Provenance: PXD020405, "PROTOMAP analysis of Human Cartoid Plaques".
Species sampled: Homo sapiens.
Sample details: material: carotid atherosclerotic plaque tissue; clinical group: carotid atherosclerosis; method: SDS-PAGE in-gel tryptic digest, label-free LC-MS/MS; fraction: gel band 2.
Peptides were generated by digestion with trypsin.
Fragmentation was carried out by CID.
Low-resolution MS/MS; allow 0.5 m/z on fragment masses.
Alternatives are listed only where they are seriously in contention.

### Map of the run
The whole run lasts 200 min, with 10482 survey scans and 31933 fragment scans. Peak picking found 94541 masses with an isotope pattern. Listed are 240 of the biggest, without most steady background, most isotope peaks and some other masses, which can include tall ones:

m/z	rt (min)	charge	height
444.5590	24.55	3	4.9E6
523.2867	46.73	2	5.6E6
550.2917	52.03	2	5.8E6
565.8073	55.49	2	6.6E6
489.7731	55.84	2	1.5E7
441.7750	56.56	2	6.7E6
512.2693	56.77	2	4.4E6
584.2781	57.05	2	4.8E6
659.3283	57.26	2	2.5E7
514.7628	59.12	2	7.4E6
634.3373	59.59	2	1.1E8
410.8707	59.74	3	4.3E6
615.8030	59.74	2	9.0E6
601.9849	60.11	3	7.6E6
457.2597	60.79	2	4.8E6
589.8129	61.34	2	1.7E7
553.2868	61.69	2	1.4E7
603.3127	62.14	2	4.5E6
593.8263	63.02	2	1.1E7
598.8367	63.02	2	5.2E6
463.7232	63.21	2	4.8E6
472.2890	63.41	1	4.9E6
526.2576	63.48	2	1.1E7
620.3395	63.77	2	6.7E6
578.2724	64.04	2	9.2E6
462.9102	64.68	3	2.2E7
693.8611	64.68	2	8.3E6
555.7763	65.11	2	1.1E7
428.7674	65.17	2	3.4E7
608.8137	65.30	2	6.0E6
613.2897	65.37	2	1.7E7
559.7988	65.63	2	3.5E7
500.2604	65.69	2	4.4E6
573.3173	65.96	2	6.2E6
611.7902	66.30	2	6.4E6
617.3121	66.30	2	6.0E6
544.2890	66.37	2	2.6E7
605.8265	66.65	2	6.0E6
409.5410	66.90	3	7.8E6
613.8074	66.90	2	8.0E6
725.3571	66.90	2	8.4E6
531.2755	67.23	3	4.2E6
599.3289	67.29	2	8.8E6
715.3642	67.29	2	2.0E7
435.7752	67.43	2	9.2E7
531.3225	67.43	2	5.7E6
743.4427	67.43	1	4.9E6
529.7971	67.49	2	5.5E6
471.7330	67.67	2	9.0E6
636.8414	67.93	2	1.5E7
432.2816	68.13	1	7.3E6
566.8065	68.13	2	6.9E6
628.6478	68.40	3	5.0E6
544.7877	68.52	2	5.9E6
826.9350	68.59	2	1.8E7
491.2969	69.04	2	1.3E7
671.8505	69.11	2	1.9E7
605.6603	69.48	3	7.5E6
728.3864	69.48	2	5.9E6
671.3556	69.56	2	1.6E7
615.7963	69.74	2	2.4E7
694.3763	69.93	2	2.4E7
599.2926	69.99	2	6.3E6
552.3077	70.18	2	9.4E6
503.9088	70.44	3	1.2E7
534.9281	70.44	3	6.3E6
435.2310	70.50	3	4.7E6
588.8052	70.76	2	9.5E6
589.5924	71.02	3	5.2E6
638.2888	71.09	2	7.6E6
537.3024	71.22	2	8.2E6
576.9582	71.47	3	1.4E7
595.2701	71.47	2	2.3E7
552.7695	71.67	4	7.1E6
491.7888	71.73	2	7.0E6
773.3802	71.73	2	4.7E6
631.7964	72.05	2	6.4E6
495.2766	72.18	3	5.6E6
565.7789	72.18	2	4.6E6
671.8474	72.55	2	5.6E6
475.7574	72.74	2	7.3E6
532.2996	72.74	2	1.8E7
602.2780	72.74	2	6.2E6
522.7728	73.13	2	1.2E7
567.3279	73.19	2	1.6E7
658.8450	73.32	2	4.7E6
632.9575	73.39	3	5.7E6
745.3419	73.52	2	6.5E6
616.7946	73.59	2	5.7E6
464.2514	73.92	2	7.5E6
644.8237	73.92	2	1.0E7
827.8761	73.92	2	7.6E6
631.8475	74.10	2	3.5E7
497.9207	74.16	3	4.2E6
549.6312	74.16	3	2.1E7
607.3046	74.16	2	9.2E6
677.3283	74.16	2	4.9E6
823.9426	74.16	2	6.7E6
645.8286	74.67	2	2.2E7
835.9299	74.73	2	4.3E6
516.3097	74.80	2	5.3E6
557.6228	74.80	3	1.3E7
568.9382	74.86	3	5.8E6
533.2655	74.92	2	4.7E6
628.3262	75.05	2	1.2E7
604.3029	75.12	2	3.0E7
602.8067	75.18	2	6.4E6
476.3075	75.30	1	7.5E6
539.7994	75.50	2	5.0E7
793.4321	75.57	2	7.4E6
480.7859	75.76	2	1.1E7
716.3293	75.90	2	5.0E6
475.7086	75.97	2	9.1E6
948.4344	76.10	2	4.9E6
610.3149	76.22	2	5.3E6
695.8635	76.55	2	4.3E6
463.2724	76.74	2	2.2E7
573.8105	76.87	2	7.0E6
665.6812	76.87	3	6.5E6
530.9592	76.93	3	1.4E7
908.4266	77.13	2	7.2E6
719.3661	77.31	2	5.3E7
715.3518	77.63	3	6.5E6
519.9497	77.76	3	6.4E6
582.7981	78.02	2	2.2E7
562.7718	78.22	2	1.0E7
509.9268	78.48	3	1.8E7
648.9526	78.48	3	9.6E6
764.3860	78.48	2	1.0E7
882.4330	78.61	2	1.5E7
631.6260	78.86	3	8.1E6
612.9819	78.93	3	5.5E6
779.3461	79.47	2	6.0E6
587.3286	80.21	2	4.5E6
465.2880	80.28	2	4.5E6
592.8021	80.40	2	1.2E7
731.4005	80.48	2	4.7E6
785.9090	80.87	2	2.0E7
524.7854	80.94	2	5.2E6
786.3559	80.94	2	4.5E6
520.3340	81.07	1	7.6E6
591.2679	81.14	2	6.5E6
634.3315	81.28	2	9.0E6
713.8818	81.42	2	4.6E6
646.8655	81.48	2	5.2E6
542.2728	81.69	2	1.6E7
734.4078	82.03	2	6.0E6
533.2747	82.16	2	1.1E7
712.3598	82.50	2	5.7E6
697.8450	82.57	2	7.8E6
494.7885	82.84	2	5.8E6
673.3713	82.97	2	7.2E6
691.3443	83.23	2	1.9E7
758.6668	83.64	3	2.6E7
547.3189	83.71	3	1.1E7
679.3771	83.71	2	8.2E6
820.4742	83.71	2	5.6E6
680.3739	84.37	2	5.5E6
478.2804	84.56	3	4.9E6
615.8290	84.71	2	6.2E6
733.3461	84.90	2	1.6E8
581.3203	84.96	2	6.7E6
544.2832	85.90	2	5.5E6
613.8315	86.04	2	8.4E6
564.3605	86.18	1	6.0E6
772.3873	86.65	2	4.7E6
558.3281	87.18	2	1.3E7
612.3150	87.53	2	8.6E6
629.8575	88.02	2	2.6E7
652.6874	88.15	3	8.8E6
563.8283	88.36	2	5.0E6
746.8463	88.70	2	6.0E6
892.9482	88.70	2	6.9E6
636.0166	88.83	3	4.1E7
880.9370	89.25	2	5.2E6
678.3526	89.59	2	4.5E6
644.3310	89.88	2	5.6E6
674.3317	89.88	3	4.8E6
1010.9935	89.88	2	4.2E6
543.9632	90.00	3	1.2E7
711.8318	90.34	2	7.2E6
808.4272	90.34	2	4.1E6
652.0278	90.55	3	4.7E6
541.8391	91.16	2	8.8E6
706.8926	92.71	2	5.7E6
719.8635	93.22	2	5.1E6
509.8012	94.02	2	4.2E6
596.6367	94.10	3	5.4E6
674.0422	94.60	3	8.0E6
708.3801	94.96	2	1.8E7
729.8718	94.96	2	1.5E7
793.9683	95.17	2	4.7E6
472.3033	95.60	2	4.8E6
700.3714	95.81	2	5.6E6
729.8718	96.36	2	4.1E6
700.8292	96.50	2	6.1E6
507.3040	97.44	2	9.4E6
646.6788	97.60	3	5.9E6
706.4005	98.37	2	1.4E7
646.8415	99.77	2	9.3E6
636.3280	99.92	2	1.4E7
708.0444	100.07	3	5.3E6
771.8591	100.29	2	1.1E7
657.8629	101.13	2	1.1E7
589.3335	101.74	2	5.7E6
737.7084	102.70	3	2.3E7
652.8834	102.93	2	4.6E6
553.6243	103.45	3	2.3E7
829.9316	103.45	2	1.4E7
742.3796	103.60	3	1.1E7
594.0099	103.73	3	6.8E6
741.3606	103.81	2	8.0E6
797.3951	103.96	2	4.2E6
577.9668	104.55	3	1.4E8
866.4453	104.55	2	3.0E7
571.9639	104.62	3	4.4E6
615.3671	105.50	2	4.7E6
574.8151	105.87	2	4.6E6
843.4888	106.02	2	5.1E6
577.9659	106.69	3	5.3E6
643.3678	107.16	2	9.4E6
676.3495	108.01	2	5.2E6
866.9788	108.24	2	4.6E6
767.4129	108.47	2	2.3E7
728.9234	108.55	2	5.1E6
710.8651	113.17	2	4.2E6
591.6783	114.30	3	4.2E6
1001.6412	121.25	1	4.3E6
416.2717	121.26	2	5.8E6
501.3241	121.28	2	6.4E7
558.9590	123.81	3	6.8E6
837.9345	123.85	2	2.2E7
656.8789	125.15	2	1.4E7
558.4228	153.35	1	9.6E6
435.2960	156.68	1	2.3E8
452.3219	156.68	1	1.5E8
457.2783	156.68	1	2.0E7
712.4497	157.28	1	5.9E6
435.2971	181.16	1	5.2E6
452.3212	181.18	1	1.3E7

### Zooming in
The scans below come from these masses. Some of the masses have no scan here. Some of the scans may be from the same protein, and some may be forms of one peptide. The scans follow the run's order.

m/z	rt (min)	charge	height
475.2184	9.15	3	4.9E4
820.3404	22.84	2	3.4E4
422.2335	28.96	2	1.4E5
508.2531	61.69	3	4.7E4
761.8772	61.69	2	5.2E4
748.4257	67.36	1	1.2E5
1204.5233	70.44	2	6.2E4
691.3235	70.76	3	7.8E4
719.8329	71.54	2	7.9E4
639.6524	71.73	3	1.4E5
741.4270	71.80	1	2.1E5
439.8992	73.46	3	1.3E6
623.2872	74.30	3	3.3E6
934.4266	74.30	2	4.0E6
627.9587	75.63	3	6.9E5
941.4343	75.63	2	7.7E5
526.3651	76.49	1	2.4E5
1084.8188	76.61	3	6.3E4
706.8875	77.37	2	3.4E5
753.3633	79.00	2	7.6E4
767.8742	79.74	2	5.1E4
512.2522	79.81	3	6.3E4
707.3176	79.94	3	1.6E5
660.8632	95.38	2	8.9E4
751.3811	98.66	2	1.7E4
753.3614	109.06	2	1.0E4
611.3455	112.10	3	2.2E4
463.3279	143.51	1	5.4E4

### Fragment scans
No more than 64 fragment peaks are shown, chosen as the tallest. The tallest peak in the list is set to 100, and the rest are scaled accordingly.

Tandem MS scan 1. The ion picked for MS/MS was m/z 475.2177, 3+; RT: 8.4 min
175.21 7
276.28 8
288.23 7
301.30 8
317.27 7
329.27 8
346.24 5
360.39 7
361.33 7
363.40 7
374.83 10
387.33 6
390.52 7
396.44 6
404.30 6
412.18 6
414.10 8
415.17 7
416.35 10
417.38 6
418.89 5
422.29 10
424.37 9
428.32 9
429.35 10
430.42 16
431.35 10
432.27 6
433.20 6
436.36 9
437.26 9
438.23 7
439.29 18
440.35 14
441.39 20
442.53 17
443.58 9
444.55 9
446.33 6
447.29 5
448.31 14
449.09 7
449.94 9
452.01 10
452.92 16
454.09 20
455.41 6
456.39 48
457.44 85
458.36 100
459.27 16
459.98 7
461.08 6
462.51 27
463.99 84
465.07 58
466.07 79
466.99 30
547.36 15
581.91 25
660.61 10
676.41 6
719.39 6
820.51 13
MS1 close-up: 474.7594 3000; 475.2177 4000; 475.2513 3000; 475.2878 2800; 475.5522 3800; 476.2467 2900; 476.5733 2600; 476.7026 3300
Best candidate: unidentified

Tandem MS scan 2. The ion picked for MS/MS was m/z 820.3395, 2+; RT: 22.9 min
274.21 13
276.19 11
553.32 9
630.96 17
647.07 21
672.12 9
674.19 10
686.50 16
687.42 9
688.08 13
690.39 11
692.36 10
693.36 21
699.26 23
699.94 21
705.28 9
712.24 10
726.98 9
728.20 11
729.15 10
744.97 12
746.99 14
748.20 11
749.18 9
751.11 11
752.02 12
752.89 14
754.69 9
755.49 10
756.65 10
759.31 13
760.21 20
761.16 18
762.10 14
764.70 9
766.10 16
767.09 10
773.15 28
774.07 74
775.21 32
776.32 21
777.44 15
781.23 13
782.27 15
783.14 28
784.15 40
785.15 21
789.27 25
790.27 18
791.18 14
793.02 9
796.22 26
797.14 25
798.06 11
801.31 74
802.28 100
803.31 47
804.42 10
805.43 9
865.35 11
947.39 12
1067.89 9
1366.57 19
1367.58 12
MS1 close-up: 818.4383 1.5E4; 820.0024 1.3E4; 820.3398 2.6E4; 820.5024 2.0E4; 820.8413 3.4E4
Best candidate: IEC[Propionamide]DDKGDGSC[Carbamidomethyl]DVR, probability 35%
Source protein: Filamin-A (FLNA, P21333) (or a close relative), if the peptide is right
Marked peaks:
274.21  y2
693.36  y6
865.35  y8
699.26  y12^2+
647.07  b5
947.39  b8
1366.57  b12
1367.58  b12 isotope

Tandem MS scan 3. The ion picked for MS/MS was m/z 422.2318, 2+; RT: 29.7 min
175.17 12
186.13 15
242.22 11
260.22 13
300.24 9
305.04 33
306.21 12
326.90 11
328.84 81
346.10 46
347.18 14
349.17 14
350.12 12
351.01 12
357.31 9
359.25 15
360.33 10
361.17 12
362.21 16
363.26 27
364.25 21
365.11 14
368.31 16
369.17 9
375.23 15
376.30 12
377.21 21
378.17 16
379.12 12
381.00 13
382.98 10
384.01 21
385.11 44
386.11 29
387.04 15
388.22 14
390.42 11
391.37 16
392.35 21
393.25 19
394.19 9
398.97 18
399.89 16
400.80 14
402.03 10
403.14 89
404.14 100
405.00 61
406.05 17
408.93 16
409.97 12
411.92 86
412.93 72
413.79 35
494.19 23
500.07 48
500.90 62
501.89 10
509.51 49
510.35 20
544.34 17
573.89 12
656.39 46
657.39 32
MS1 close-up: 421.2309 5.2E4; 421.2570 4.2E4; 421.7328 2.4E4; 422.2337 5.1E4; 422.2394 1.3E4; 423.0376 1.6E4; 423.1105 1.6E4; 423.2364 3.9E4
Best candidate: not identified

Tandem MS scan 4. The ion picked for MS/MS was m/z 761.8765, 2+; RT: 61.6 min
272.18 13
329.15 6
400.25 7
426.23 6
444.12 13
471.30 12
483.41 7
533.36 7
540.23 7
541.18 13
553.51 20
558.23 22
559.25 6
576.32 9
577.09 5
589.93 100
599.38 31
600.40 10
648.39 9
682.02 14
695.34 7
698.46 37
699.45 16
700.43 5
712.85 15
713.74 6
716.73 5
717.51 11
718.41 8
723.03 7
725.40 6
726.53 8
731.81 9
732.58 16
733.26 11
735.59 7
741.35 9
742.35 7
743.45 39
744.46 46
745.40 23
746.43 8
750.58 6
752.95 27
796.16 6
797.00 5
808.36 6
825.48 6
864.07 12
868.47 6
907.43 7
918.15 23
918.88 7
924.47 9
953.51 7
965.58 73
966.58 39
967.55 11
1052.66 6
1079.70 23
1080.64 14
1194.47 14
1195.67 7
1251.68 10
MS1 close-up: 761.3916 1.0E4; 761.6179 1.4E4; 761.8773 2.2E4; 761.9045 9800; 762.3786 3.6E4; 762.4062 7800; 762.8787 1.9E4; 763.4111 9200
Best candidate: C[Carbamidomethyl]PADNPGLVQAQPR, probability 99%
Source protein: Tensin-3 (TNS3, Q68CZ2)
Marked peaks:
272.18  y2
400.25  y3
471.30  y4
599.38  y5
698.46  y6
868.47  y8
965.58  y9
483.41  y9^2+
1079.70  y10
682.02  y13^2+
329.15  b3
444.12  b4
558.23  b5
825.48  b8
924.47  b9
1052.66  b10
1251.68  b12
426.23  b4-H2O
540.23  b5-H2O
541.18  b5-NH3
695.34  b7-NH3
808.36  b8-NH3
907.43  b9-NH3
752.95  prec-H2O^2+
559.25  b5 isotope
600.40  y5 isotope
699.45  y6 isotope
966.58  y9 isotope
1080.64  y10 isotope

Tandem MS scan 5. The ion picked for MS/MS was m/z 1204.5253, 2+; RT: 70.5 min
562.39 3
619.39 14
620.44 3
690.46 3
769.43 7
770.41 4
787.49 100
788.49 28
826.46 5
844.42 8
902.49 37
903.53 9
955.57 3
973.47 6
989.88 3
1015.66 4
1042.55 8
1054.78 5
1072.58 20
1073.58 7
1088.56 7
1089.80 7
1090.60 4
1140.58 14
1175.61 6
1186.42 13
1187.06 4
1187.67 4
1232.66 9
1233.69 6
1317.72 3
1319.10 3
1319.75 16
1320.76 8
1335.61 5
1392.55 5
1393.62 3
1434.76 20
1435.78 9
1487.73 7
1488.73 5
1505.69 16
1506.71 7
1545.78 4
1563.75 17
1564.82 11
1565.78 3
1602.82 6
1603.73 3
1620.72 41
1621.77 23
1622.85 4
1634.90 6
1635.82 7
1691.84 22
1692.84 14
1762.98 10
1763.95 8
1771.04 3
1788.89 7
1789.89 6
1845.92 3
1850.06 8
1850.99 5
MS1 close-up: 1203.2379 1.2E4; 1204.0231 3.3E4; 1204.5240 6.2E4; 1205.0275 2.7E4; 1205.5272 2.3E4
Best candidate: VEAEESAGAEDSC[Carbamidomethyl]GLDPAGSQTAR as its M+1 isotope, probability 99%
Source protein: Apolipoprotein B receptor (APOBR, Q0VD83)
Marked peaks:
562.39  y5
619.39  y6
690.46  y7
787.49  y8
902.49  y9
1015.66  y10
1072.58  y11
1232.66  y12
1319.75  y13
1434.76  y14
1563.75  y15
1634.90  y16
1691.84  y17
1762.98  y18
1850.06  y19
844.42  b9
973.47  b10
1088.56  b11
1175.61  b12
1335.61  b13
1392.55  b14
1505.69  b15
1620.72  b16
1788.89  b18
1845.92  b19
769.43  y8-H2O
1545.78  y15-H2O
826.46  b9-H2O
955.57  b10-H2O
1317.72  b13-H2O
1487.73  b15-H2O
1602.82  b16-H2O
620.44  y6 isotope
788.49  y8 isotope
903.53  y9 isotope
1073.58  y11 isotope
1233.69  y12 isotope
1320.76  y13 isotope
1393.62  b14 isotope
1435.78  y14 isotope
1488.73  b15-H2O isotope
1506.71  b15 isotope
1564.82  y15 isotope
1621.77  b16 isotope
1635.82  y16 isotope
1692.84  y17 isotope
1763.95  y18 isotope
1789.89  b18 isotope
1850.99  y19 isotope

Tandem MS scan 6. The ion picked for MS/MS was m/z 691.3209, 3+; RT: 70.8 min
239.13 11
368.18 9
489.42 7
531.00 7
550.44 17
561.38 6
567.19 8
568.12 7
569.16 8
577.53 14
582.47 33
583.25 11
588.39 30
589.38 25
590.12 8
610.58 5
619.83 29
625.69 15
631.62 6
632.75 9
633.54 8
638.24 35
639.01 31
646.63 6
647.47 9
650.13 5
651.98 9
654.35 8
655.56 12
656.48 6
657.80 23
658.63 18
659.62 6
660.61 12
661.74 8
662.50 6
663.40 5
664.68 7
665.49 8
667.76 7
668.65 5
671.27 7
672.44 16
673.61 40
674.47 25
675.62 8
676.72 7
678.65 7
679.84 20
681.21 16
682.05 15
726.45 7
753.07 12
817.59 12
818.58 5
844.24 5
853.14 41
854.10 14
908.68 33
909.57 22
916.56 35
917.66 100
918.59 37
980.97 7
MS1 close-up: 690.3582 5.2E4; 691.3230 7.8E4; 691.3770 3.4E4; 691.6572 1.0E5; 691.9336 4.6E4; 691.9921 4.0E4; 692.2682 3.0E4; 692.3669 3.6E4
Best candidate: THEAEIVEGENHTYC[Carbamidomethyl]IR[Methyl], probability 80%
Source protein: Filamin-A (FLNA, P21333), if the peptide is right
Marked peaks:
726.45  y5
489.42  y7^2+
582.47  y9^2+
753.07  y12^2+
817.59  y13^2+
853.14  y14^2+
917.66  y15^2+
657.80  y16^3+
239.13  b2
368.18  b3
673.61  b12^2+
908.68  y15-H2O^2+
550.44  b5-H2O

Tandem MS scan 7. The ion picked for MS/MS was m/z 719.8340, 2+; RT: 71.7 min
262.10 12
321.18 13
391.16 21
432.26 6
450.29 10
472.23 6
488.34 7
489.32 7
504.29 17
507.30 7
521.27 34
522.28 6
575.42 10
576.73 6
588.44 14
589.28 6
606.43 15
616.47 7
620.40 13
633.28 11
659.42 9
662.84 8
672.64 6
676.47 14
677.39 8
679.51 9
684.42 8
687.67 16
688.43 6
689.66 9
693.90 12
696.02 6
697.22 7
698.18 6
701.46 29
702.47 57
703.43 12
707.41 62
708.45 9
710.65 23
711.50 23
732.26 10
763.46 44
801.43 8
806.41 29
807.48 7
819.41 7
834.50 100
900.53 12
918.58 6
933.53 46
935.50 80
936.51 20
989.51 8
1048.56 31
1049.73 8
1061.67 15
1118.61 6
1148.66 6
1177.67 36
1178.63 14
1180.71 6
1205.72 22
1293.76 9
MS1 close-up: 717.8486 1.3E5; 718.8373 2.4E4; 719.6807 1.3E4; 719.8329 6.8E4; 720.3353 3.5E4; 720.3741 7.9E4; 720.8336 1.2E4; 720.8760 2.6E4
Best candidate: NM[Oxidation]EIEVSVAEC[Propionamide]K, probability 75%
Source protein: PALM2-AKAP2 fusion protein (PALM2AKAP2, Q9Y2D5), if the peptide is right
Marked peaks:
321.18  y2
450.29  y3
521.27  y4
620.40  y5
707.41  y6
806.41  y7
935.50  y8
1048.56  y9
1177.67  y10
662.84  y11^2+
262.10  b2
391.16  b3
504.29  b4
633.28  b5
732.26  b6
819.41  b7
989.51  b9
1118.61  b10
432.26  y3-H2O
801.43  b7-H2O
900.53  b8-H2O
522.28  y4 isotope
708.45  y6 isotope
807.48  y7 isotope
936.51  y8 isotope
1049.73  y9 isotope
1178.63  y10 isotope

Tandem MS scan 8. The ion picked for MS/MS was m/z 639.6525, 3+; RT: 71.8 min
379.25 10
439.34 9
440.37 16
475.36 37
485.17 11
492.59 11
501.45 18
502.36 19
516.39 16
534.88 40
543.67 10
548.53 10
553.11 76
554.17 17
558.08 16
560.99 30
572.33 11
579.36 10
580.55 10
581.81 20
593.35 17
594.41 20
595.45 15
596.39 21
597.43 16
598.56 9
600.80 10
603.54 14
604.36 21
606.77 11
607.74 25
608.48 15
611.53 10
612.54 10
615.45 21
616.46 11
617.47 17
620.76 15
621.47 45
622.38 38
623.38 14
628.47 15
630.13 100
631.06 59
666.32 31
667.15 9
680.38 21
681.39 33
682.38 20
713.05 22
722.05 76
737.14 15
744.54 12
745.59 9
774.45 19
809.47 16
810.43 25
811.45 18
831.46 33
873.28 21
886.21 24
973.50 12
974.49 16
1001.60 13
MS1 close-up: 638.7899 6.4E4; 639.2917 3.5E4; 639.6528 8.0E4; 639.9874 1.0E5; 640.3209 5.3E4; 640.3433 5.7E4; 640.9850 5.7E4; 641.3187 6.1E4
Best candidate: VRGEESEVTVGGLEPGC[Propionamide]K, probability 30%
Source protein: Tenascin-X (TNXB, P22105), if the peptide is right
Marked peaks:
475.36  y4
604.36  y5
774.45  y7
831.46  y8
516.39  y10^2+
630.13  y12^2+
572.33  b11^2+
722.05  b14^2+
886.21  b17^2+
534.88  b10-H2O^2+

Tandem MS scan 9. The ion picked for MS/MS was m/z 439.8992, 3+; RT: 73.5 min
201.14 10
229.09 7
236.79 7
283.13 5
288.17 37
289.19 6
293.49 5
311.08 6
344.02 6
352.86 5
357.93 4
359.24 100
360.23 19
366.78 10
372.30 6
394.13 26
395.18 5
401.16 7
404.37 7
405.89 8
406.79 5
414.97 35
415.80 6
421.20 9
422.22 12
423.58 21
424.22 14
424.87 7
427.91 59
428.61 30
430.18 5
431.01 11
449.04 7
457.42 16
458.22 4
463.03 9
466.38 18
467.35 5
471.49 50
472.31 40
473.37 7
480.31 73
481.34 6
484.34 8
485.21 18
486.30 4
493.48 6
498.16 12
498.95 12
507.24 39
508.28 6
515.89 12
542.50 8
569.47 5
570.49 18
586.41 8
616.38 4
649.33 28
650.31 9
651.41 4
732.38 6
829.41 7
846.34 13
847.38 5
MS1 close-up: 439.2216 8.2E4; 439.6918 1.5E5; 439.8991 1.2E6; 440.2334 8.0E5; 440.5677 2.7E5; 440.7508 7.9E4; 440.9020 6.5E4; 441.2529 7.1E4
Best candidate: M[Oxidation]SSVSPIQIPSR, probability 30%; alternatively FLLDNGADPSLR, probability 25%
Marked peaks, taking the likeliest candidate:
359.24  y3
405.89  y7^2+
542.50  y10^2+
421.20  b4
846.34  b8
423.58  b8^2+
480.31  b9^2+
414.97  b8-H2O^2+
471.49  b9-H2O^2+
360.23  y3 isotope
847.38  b8 isotope

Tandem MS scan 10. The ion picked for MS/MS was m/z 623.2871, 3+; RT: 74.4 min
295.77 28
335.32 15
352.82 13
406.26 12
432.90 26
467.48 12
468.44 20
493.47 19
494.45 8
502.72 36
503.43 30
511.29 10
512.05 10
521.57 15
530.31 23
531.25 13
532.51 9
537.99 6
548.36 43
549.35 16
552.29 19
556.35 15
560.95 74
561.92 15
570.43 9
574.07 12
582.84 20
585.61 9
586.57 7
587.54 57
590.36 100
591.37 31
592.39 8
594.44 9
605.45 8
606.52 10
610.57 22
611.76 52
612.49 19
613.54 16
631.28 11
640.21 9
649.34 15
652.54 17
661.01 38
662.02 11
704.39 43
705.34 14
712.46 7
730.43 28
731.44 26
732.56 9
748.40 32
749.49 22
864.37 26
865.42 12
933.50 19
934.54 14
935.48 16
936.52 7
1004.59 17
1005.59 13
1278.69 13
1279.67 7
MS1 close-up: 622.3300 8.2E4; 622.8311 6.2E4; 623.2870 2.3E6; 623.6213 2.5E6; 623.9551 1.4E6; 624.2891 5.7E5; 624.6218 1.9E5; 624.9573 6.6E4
Best candidate: SPYTVTVGQAC[Carbamidomethyl]NPSAC[Carbamidomethyl]R, probability 99%
Source protein: Filamin-A (FLNA, P21333)
Marked peaks:
335.32  y2
406.26  y3
590.36  y5
295.77  y5^2+
704.39  y6
352.82  y6^2+
864.37  y7
432.90  y7^2+
935.48  y8
468.44  y8^2+
532.51  y9^2+
560.95  y10^2+
610.57  y11^2+
661.01  y12^2+
548.36  b5
649.34  b6
748.40  b7
933.50  b9
467.48  b9^2+
1004.59  b10
502.72  b10^2+
582.84  b11^2+
1278.69  b12
530.31  b5-H2O
730.43  b7-H2O
574.07  b11-H2O^2+
549.35  b5 isotope
591.37  y5 isotope
705.34  y6 isotope
865.42  y7 isotope
934.54  b9 isotope
936.52  y8 isotope
1005.59  b10 isotope
1279.67  b12 isotope

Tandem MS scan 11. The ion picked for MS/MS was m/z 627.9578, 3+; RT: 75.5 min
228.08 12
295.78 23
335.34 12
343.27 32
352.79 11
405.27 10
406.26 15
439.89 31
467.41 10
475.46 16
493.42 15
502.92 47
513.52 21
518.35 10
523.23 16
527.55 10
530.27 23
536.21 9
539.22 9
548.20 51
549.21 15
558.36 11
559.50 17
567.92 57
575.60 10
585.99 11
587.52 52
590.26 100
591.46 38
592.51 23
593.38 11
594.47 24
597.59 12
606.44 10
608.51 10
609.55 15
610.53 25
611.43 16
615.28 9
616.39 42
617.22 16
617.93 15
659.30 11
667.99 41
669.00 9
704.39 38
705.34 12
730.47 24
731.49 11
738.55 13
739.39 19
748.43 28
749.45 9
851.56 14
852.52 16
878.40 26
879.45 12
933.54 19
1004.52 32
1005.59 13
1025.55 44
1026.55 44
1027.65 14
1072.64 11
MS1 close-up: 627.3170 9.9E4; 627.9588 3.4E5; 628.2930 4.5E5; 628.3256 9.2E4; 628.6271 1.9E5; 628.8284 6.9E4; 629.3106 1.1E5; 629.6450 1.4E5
Relative to scan 10, this peptide measures about 14.01 Da heavier. The peaks in common include that scan's b10, b10^2+, y2, y3, y5, y5^2+, y6 and y6^2+. Shifted by that mass, divided by the ion's charge: that scan's y7 to 878.40, y7^2+ to 439.89, y8^2+ to 475.46, y9^2+ to 539.22, y10^2+ to 567.92.
Best candidate: SPYTVTVGQAC[Propionamide]NPSAC[Carbamidomethyl]R, probability 90%
Source protein: Filamin-A (FLNA, P21333)
Marked peaks:
335.34  y2
406.26  y3
590.26  y5
295.78  y5^2+
704.39  y6
352.79  y6^2+
878.40  y7
439.89  y7^2+
475.46  y8^2+
539.22  y9^2+
567.92  y10^2+
667.99  y12^2+
548.20  b5
748.43  b7
933.54  b9
467.41  b9^2+
1004.52  b10
502.92  b10^2+
530.27  b5-H2O or y9-H2O^2+
549.21  b5 isotope
591.46  y5 isotope
705.34  y6 isotope
749.45  b7 isotope
879.45  y7 isotope
1005.59  b10 isotope

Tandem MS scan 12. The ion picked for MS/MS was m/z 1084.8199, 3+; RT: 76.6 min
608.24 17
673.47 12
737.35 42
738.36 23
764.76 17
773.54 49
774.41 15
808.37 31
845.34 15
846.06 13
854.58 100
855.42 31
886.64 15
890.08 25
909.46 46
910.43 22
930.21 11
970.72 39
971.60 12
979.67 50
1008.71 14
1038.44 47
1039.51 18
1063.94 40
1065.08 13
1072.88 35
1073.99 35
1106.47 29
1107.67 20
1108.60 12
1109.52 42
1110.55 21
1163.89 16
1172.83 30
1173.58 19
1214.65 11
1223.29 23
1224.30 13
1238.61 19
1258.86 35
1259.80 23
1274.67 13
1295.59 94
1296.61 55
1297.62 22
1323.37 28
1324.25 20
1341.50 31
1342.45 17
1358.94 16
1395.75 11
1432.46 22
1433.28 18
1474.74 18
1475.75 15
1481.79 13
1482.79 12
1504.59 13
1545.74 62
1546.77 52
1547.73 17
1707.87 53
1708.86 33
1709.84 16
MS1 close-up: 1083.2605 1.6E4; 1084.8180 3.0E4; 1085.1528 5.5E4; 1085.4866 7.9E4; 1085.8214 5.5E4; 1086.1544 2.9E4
Best candidate: GQEEQPTHQAPAEAAPESVGEAETAEAM[Oxidation]GSAR, probability 99%
Source protein: Apolipoprotein B receptor (APOBR, Q0VD83)
Marked peaks:
608.24  y6
737.35  y7
808.37  y8
909.46  y9
1038.44  y10
1109.52  y11
1238.61  y12
1295.59  y13
1481.79  y15
1707.87  y17
854.58  y17^2+
890.08  y18^2+
1073.99  y22^2+
1173.58  y24^2+
1341.50  y27^2+
1106.47  b10
1274.67  b12
1474.74  b14
1545.74  b15
773.54  b15^2+
886.64  b17^2+
930.21  b18^2+
979.67  b19^2+
1072.88  b21^2+
1172.83  b23^2+
1223.29  b24^2+
1258.86  b25^2+
1323.37  b26^2+
1358.94  b27^2+
1432.46  b28^2+
1504.59  b30^2+
970.72  b19-H2O^2+
738.36  y7 isotope
910.43  y9 isotope
1039.51  y10 isotope
1110.55  y11 isotope
1296.61  y13 isotope
1475.75  b14 isotope
1482.79  y15 isotope
1546.77  b15 isotope
1708.86  y17 isotope

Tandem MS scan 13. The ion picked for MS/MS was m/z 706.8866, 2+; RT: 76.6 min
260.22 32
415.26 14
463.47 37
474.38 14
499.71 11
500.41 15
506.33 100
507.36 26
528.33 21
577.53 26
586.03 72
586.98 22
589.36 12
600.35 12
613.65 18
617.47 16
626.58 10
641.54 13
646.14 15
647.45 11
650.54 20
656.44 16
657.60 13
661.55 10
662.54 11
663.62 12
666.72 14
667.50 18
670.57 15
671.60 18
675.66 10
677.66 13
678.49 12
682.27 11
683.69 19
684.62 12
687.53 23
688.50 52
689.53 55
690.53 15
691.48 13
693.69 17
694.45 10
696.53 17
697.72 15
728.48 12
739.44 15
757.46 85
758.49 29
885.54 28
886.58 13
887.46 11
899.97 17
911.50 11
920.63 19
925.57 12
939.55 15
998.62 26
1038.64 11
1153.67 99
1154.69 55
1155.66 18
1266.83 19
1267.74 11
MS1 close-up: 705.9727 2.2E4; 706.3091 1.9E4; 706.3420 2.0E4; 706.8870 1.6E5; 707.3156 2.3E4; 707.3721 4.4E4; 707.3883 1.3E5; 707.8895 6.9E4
Best candidate: LEGDLKGPEVDIK, probability 85%
Source protein: Neuroblast differentiation-associated protein AHNAK (AHNAK, Q09666)
Marked peaks:
260.22  y2
474.38  y4
757.46  y7
885.54  y8
998.62  y9
586.03  y11^2+
650.54  y12^2+
415.26  b4
528.33  b5
656.44  b6
939.55  b9
1038.64  b10
1153.67  b11
1266.83  b12
739.44  y7-H2O
911.50  a9
758.49  y7 isotope
886.58  y8 isotope
1154.69  b11 isotope
1267.74  b12 isotope

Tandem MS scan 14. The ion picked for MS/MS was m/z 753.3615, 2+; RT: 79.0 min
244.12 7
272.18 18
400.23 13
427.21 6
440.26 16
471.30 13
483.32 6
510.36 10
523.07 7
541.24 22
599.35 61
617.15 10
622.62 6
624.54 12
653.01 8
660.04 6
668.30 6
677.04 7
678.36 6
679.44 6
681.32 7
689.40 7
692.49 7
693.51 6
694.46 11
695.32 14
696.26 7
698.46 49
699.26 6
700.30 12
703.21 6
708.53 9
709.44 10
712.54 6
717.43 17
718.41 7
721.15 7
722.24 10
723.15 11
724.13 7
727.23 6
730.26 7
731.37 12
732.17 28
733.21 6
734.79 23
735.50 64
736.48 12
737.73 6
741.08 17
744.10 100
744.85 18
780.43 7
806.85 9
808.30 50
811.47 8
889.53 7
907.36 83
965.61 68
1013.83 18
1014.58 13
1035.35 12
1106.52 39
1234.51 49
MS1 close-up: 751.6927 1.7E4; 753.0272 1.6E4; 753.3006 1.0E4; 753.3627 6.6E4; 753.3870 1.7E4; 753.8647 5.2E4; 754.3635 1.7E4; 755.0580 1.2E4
Compared with scan 4, the neutral mass is about 17.03 Da lighter. The peaks in common include scan 4's y2, y3, y4, y5, y6, y9 and y9^2+. Moved by the same mass: that scan's b4 to 427.21, b5 to 541.24, b8 to 808.30, b9 to 907.36, b10 to 1035.35.
Best candidate: C[Pyro-carbamidomethyl]PADNPGLVQAQPR, probability 70%
Source protein: Tensin-3 (TNS3, Q68CZ2), if the peptide is right
Marked peaks:
272.18  y2
400.23  y3
471.30  y4
599.35  y5
698.46  y6
811.47  y7
965.61  y9
483.32  y9^2+
427.21  b4
541.24  b5
695.32  b7
808.30  b8
907.36  b9
1035.35  b10
1106.52  b11
1234.51  b12
681.32  y6-NH3
624.54  y12-H2O^2+
523.07  b5-H2O
678.36  b7-NH3
889.53  b9-H2O
780.43  a8
744.10  prec-H2O^2+
696.26  b7 isotope

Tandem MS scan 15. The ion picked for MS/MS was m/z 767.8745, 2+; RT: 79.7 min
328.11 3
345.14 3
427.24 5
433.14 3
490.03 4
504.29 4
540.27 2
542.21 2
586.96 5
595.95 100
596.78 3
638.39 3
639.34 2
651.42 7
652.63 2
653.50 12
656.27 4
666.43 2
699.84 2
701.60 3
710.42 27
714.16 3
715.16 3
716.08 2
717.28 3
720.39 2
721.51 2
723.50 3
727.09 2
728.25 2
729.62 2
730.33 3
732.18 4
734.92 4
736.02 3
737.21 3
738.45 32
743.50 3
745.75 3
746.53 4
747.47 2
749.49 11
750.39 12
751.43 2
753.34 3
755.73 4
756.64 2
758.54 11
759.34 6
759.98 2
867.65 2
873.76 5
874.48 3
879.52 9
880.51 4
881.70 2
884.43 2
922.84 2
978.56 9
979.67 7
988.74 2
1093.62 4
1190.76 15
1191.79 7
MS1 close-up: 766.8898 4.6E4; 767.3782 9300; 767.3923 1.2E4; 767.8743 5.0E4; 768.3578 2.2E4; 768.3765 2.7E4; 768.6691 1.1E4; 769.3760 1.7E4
Best candidate: DNDPDVDLFAGTKK, probability 99%
Source protein: WASH complex subunit 2A (WASHC2A, Q641Q2) (or a close relative)
Marked peaks:
504.29  y5
651.42  y6
879.52  y8
978.56  y9
1093.62  y10
1190.76  y11
595.95  y11^2+
653.50  y12^2+
710.42  y13^2+
345.14  b3
656.27  b6
884.43  b8
746.53  y7-H2O
328.11  b3-NH3
540.27  b5-NH3
638.39  b6-H2O
753.34  b7-H2O
758.54  prec-H2O^2+
880.51  y8 isotope
979.67  y9 isotope
1191.79  y11 isotope

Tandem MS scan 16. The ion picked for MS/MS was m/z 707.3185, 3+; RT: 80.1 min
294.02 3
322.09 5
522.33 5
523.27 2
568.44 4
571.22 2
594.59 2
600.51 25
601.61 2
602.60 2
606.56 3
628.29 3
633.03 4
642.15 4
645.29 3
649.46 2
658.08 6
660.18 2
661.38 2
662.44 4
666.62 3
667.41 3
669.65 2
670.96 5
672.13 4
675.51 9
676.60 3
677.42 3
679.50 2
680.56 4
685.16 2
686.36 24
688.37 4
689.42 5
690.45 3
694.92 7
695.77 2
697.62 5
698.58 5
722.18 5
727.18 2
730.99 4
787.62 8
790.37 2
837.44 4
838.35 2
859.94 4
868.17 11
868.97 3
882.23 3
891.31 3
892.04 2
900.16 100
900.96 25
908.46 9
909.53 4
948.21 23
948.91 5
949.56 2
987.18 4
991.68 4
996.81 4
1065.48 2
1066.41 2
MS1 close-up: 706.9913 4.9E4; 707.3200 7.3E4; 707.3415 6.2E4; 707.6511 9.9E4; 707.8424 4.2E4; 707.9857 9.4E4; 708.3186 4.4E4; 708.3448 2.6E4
Best candidate: no reliable match

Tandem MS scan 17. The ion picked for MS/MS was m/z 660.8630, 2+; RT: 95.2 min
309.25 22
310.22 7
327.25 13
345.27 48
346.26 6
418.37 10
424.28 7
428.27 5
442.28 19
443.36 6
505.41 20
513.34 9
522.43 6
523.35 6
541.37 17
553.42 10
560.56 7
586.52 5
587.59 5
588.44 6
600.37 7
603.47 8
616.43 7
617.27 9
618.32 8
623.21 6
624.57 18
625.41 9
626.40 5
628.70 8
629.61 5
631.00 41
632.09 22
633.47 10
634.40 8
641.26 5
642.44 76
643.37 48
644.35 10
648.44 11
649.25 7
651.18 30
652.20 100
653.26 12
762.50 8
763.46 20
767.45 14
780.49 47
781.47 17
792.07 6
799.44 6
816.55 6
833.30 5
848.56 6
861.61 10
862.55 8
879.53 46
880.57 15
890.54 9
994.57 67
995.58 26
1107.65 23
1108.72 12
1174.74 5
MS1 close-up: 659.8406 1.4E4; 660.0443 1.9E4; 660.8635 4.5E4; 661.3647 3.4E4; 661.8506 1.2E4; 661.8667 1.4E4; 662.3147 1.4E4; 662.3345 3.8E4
Best candidate: [Formyl]-GKLDVQFSGLTK, probability 85%
Source protein: Filamin-A (FLNA, P21333)
Marked peaks:
418.37  y4
505.41  y5
780.49  y7
879.53  y8
994.57  y9
1107.65  y10
327.25  b3
442.28  b4
541.37  b5
816.55  b7
1174.74  b11
762.50  y7-H2O
763.46  y7-NH3
861.61  y8-H2O
309.25  b3-H2O
424.28  b4-H2O
523.35  b5-H2O
799.44  b7-NH3
513.34  a5
652.20  prec-H2O^2+
443.36  b4 isotope
781.47  y7 isotope
880.57  y8 isotope
995.58  y9 isotope
1108.72  y10 isotope

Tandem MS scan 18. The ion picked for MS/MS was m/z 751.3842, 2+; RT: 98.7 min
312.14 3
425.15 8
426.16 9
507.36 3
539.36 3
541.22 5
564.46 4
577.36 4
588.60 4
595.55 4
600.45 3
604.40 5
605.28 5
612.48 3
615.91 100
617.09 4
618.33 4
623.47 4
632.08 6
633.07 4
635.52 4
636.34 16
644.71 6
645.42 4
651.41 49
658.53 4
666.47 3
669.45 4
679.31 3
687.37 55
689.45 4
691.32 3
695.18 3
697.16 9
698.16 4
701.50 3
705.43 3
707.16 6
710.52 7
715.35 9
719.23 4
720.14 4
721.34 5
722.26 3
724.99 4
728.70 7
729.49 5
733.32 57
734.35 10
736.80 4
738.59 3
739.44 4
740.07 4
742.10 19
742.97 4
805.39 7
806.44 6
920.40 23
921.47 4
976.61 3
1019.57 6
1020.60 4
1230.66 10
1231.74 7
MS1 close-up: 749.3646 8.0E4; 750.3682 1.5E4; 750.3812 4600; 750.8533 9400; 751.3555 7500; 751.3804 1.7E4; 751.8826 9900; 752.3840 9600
Best candidate: ISAPNVDFN[Deamidated]LEGPK, probability 85%
Source protein: Neuroblast differentiation-associated protein AHNAK (AHNAK, Q09666)
Marked peaks:
805.39  y7
920.40  y8
1019.57  y9
1230.66  y11
615.91  y11^2+
651.41  y12^2+
697.16  b7
679.31  b7-H2O
742.10  prec-H2O^2+
698.16  b7 isotope
921.47  y8 isotope
1020.60  y9 isotope
1231.74  y11 isotope

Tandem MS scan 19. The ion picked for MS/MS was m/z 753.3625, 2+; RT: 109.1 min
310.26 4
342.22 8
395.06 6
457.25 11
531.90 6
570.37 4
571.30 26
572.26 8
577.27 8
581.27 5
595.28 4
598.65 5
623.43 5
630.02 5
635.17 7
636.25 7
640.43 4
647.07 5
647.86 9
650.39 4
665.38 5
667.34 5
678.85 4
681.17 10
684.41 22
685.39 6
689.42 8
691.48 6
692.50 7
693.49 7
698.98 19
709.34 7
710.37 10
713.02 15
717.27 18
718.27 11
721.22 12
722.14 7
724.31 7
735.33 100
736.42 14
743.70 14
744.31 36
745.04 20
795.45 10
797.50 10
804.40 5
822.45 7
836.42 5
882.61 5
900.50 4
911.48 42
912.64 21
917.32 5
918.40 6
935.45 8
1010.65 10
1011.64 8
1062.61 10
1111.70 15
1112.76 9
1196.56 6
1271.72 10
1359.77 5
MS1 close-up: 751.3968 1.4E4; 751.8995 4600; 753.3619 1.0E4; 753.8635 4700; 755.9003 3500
Best candidate: M[Oxidation]SC[Carbamidomethyl]TVNLLNFYK, probability 99%
Source protein: Dedicator of cytokinesis protein 2 (DOCK2, Q92608)
Marked peaks:
310.26  y2
457.25  y3
571.30  y4
684.41  y5
797.50  y6
911.48  y7
1010.65  y8
1111.70  y9
1271.72  y10
395.06  b3
595.28  b5
709.34  b6
822.45  b7
935.45  b8
1196.56  b10
1359.77  b11
667.34  y5-NH3
577.27  b5-H2O
804.40  b7-H2O
918.40  b8-NH3
744.31  prec-H2O^2+
572.26  y4 isotope
685.39  y5 isotope
912.64  y7 isotope
1011.64  y8 isotope
1112.76  y9 isotope

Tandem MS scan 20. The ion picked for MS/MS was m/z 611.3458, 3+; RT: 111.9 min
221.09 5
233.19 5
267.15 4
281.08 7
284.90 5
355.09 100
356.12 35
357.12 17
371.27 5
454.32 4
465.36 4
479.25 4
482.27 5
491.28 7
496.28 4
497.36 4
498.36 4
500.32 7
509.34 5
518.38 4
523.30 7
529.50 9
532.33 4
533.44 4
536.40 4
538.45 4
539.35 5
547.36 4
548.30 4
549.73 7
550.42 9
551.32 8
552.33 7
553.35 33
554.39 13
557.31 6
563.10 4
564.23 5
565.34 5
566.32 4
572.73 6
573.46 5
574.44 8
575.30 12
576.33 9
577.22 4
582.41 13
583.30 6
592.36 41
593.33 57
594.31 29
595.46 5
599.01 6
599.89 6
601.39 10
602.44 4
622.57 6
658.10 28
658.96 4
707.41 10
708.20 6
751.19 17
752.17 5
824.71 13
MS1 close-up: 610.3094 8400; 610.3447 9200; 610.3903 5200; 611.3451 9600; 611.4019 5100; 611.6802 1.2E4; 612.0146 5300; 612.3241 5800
Best candidate: SPFSVAVSPSLDLSK[Carbamidomethyl]IK, probability 25%; alternatively SPFSVAVSPSLD[Carbamidomethyl]LSKIK, probability 10%
Source protein: Filamin-A (FLNA, P21333), if the peptide is right
Marked peaks, taking the likeliest candidate:
532.33  y4
529.50  y9^2+
658.10  y12^2+
707.41  y13^2+
751.19  y14^2+
824.71  y15^2+
550.42  y15^3+
582.41  y16^3+
518.38  b5

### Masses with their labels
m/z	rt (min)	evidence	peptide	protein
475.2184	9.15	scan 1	unassigned	-
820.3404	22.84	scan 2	IEC[Propionamide]DDKGDGSC[Carbamidomethyl]DVR (only a guess)	FLNA (or a close relative), if the peptide is right
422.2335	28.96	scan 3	unassigned	-
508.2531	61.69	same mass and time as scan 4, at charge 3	C[Carbamidomethyl]PADNPGLVQAQPR	TNS3
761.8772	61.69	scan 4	C[Carbamidomethyl]PADNPGLVQAQPR	TNS3
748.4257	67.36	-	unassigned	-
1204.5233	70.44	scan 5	VEAEESAGAEDSC[Carbamidomethyl]GLDPAGSQTAR as its M+1 isotope	APOBR
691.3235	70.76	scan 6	THEAEIVEGENHTYC[Carbamidomethyl]IR[Methyl] (uncertain)	FLNA, if the peptide is right
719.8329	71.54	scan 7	NM[Oxidation]EIEVSVAEC[Propionamide]K (uncertain)	PALM2AKAP2, if the peptide is right
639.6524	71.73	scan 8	VRGEESEVTVGGLEPGC[Propionamide]K (only a guess)	TNXB, if the peptide is right
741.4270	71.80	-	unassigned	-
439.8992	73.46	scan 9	M[Oxidation]SSVSPIQIPSR (only a guess)	-
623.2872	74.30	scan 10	SPYTVTVGQAC[Carbamidomethyl]NPSAC[Carbamidomethyl]R	FLNA
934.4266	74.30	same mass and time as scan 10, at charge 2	SPYTVTVGQAC[Carbamidomethyl]NPSAC[Carbamidomethyl]R	FLNA
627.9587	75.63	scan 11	SPYTVTVGQAC[Propionamide]NPSAC[Carbamidomethyl]R	FLNA
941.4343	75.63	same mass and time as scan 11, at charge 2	SPYTVTVGQAC[Propionamide]NPSAC[Carbamidomethyl]R	FLNA
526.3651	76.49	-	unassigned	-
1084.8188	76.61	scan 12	GQEEQPTHQAPAEAAPESVGEAETAEAM[Oxidation]GSAR	APOBR
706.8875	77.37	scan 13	LEGDLKGPEVDIK	AHNAK
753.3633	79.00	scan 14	C[Pyro-carbamidomethyl]PADNPGLVQAQPR (uncertain)	TNS3, if the peptide is right
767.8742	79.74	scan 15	DNDPDVDLFAGTKK	WASHC2A (or a close relative)
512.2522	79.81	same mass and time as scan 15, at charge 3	DNDPDVDLFAGTKK	WASHC2A (or a close relative)
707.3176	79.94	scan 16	unassigned	-
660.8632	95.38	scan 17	[Formyl]-GKLDVQFSGLTK	FLNA
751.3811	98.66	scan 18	ISAPNVDFN[Deamidated]LEGPK	AHNAK
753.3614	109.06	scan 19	M[Oxidation]SC[Carbamidomethyl]TVNLLNFYK	DOCK2
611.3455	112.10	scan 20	SPFSVAVSPSLDLSK[Carbamidomethyl]IK (only a guess)	FLNA, if the peptide is right
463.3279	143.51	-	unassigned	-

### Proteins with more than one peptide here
- Scans 5 and 12: 2 peptides of Apolipoprotein B receptor (APOBR, Q0VD83). These scans cover residues 841-864 and 945-976 of its 1097 residues.
- Scans 10, 11 and 17: 2 peptides of Filamin-A (FLNA, P21333). These scans cover residues 468-484 and 905-916 of its 2647 residues. Scans 2, 6 and 20 may belong here too.
- Scans 13 and 18: 2 peptides of Neuroblast differentiation-associated protein AHNAK (AHNAK, Q09666). These scans cover residues 3568-3580 and 5447-5460 of its 5890 residues.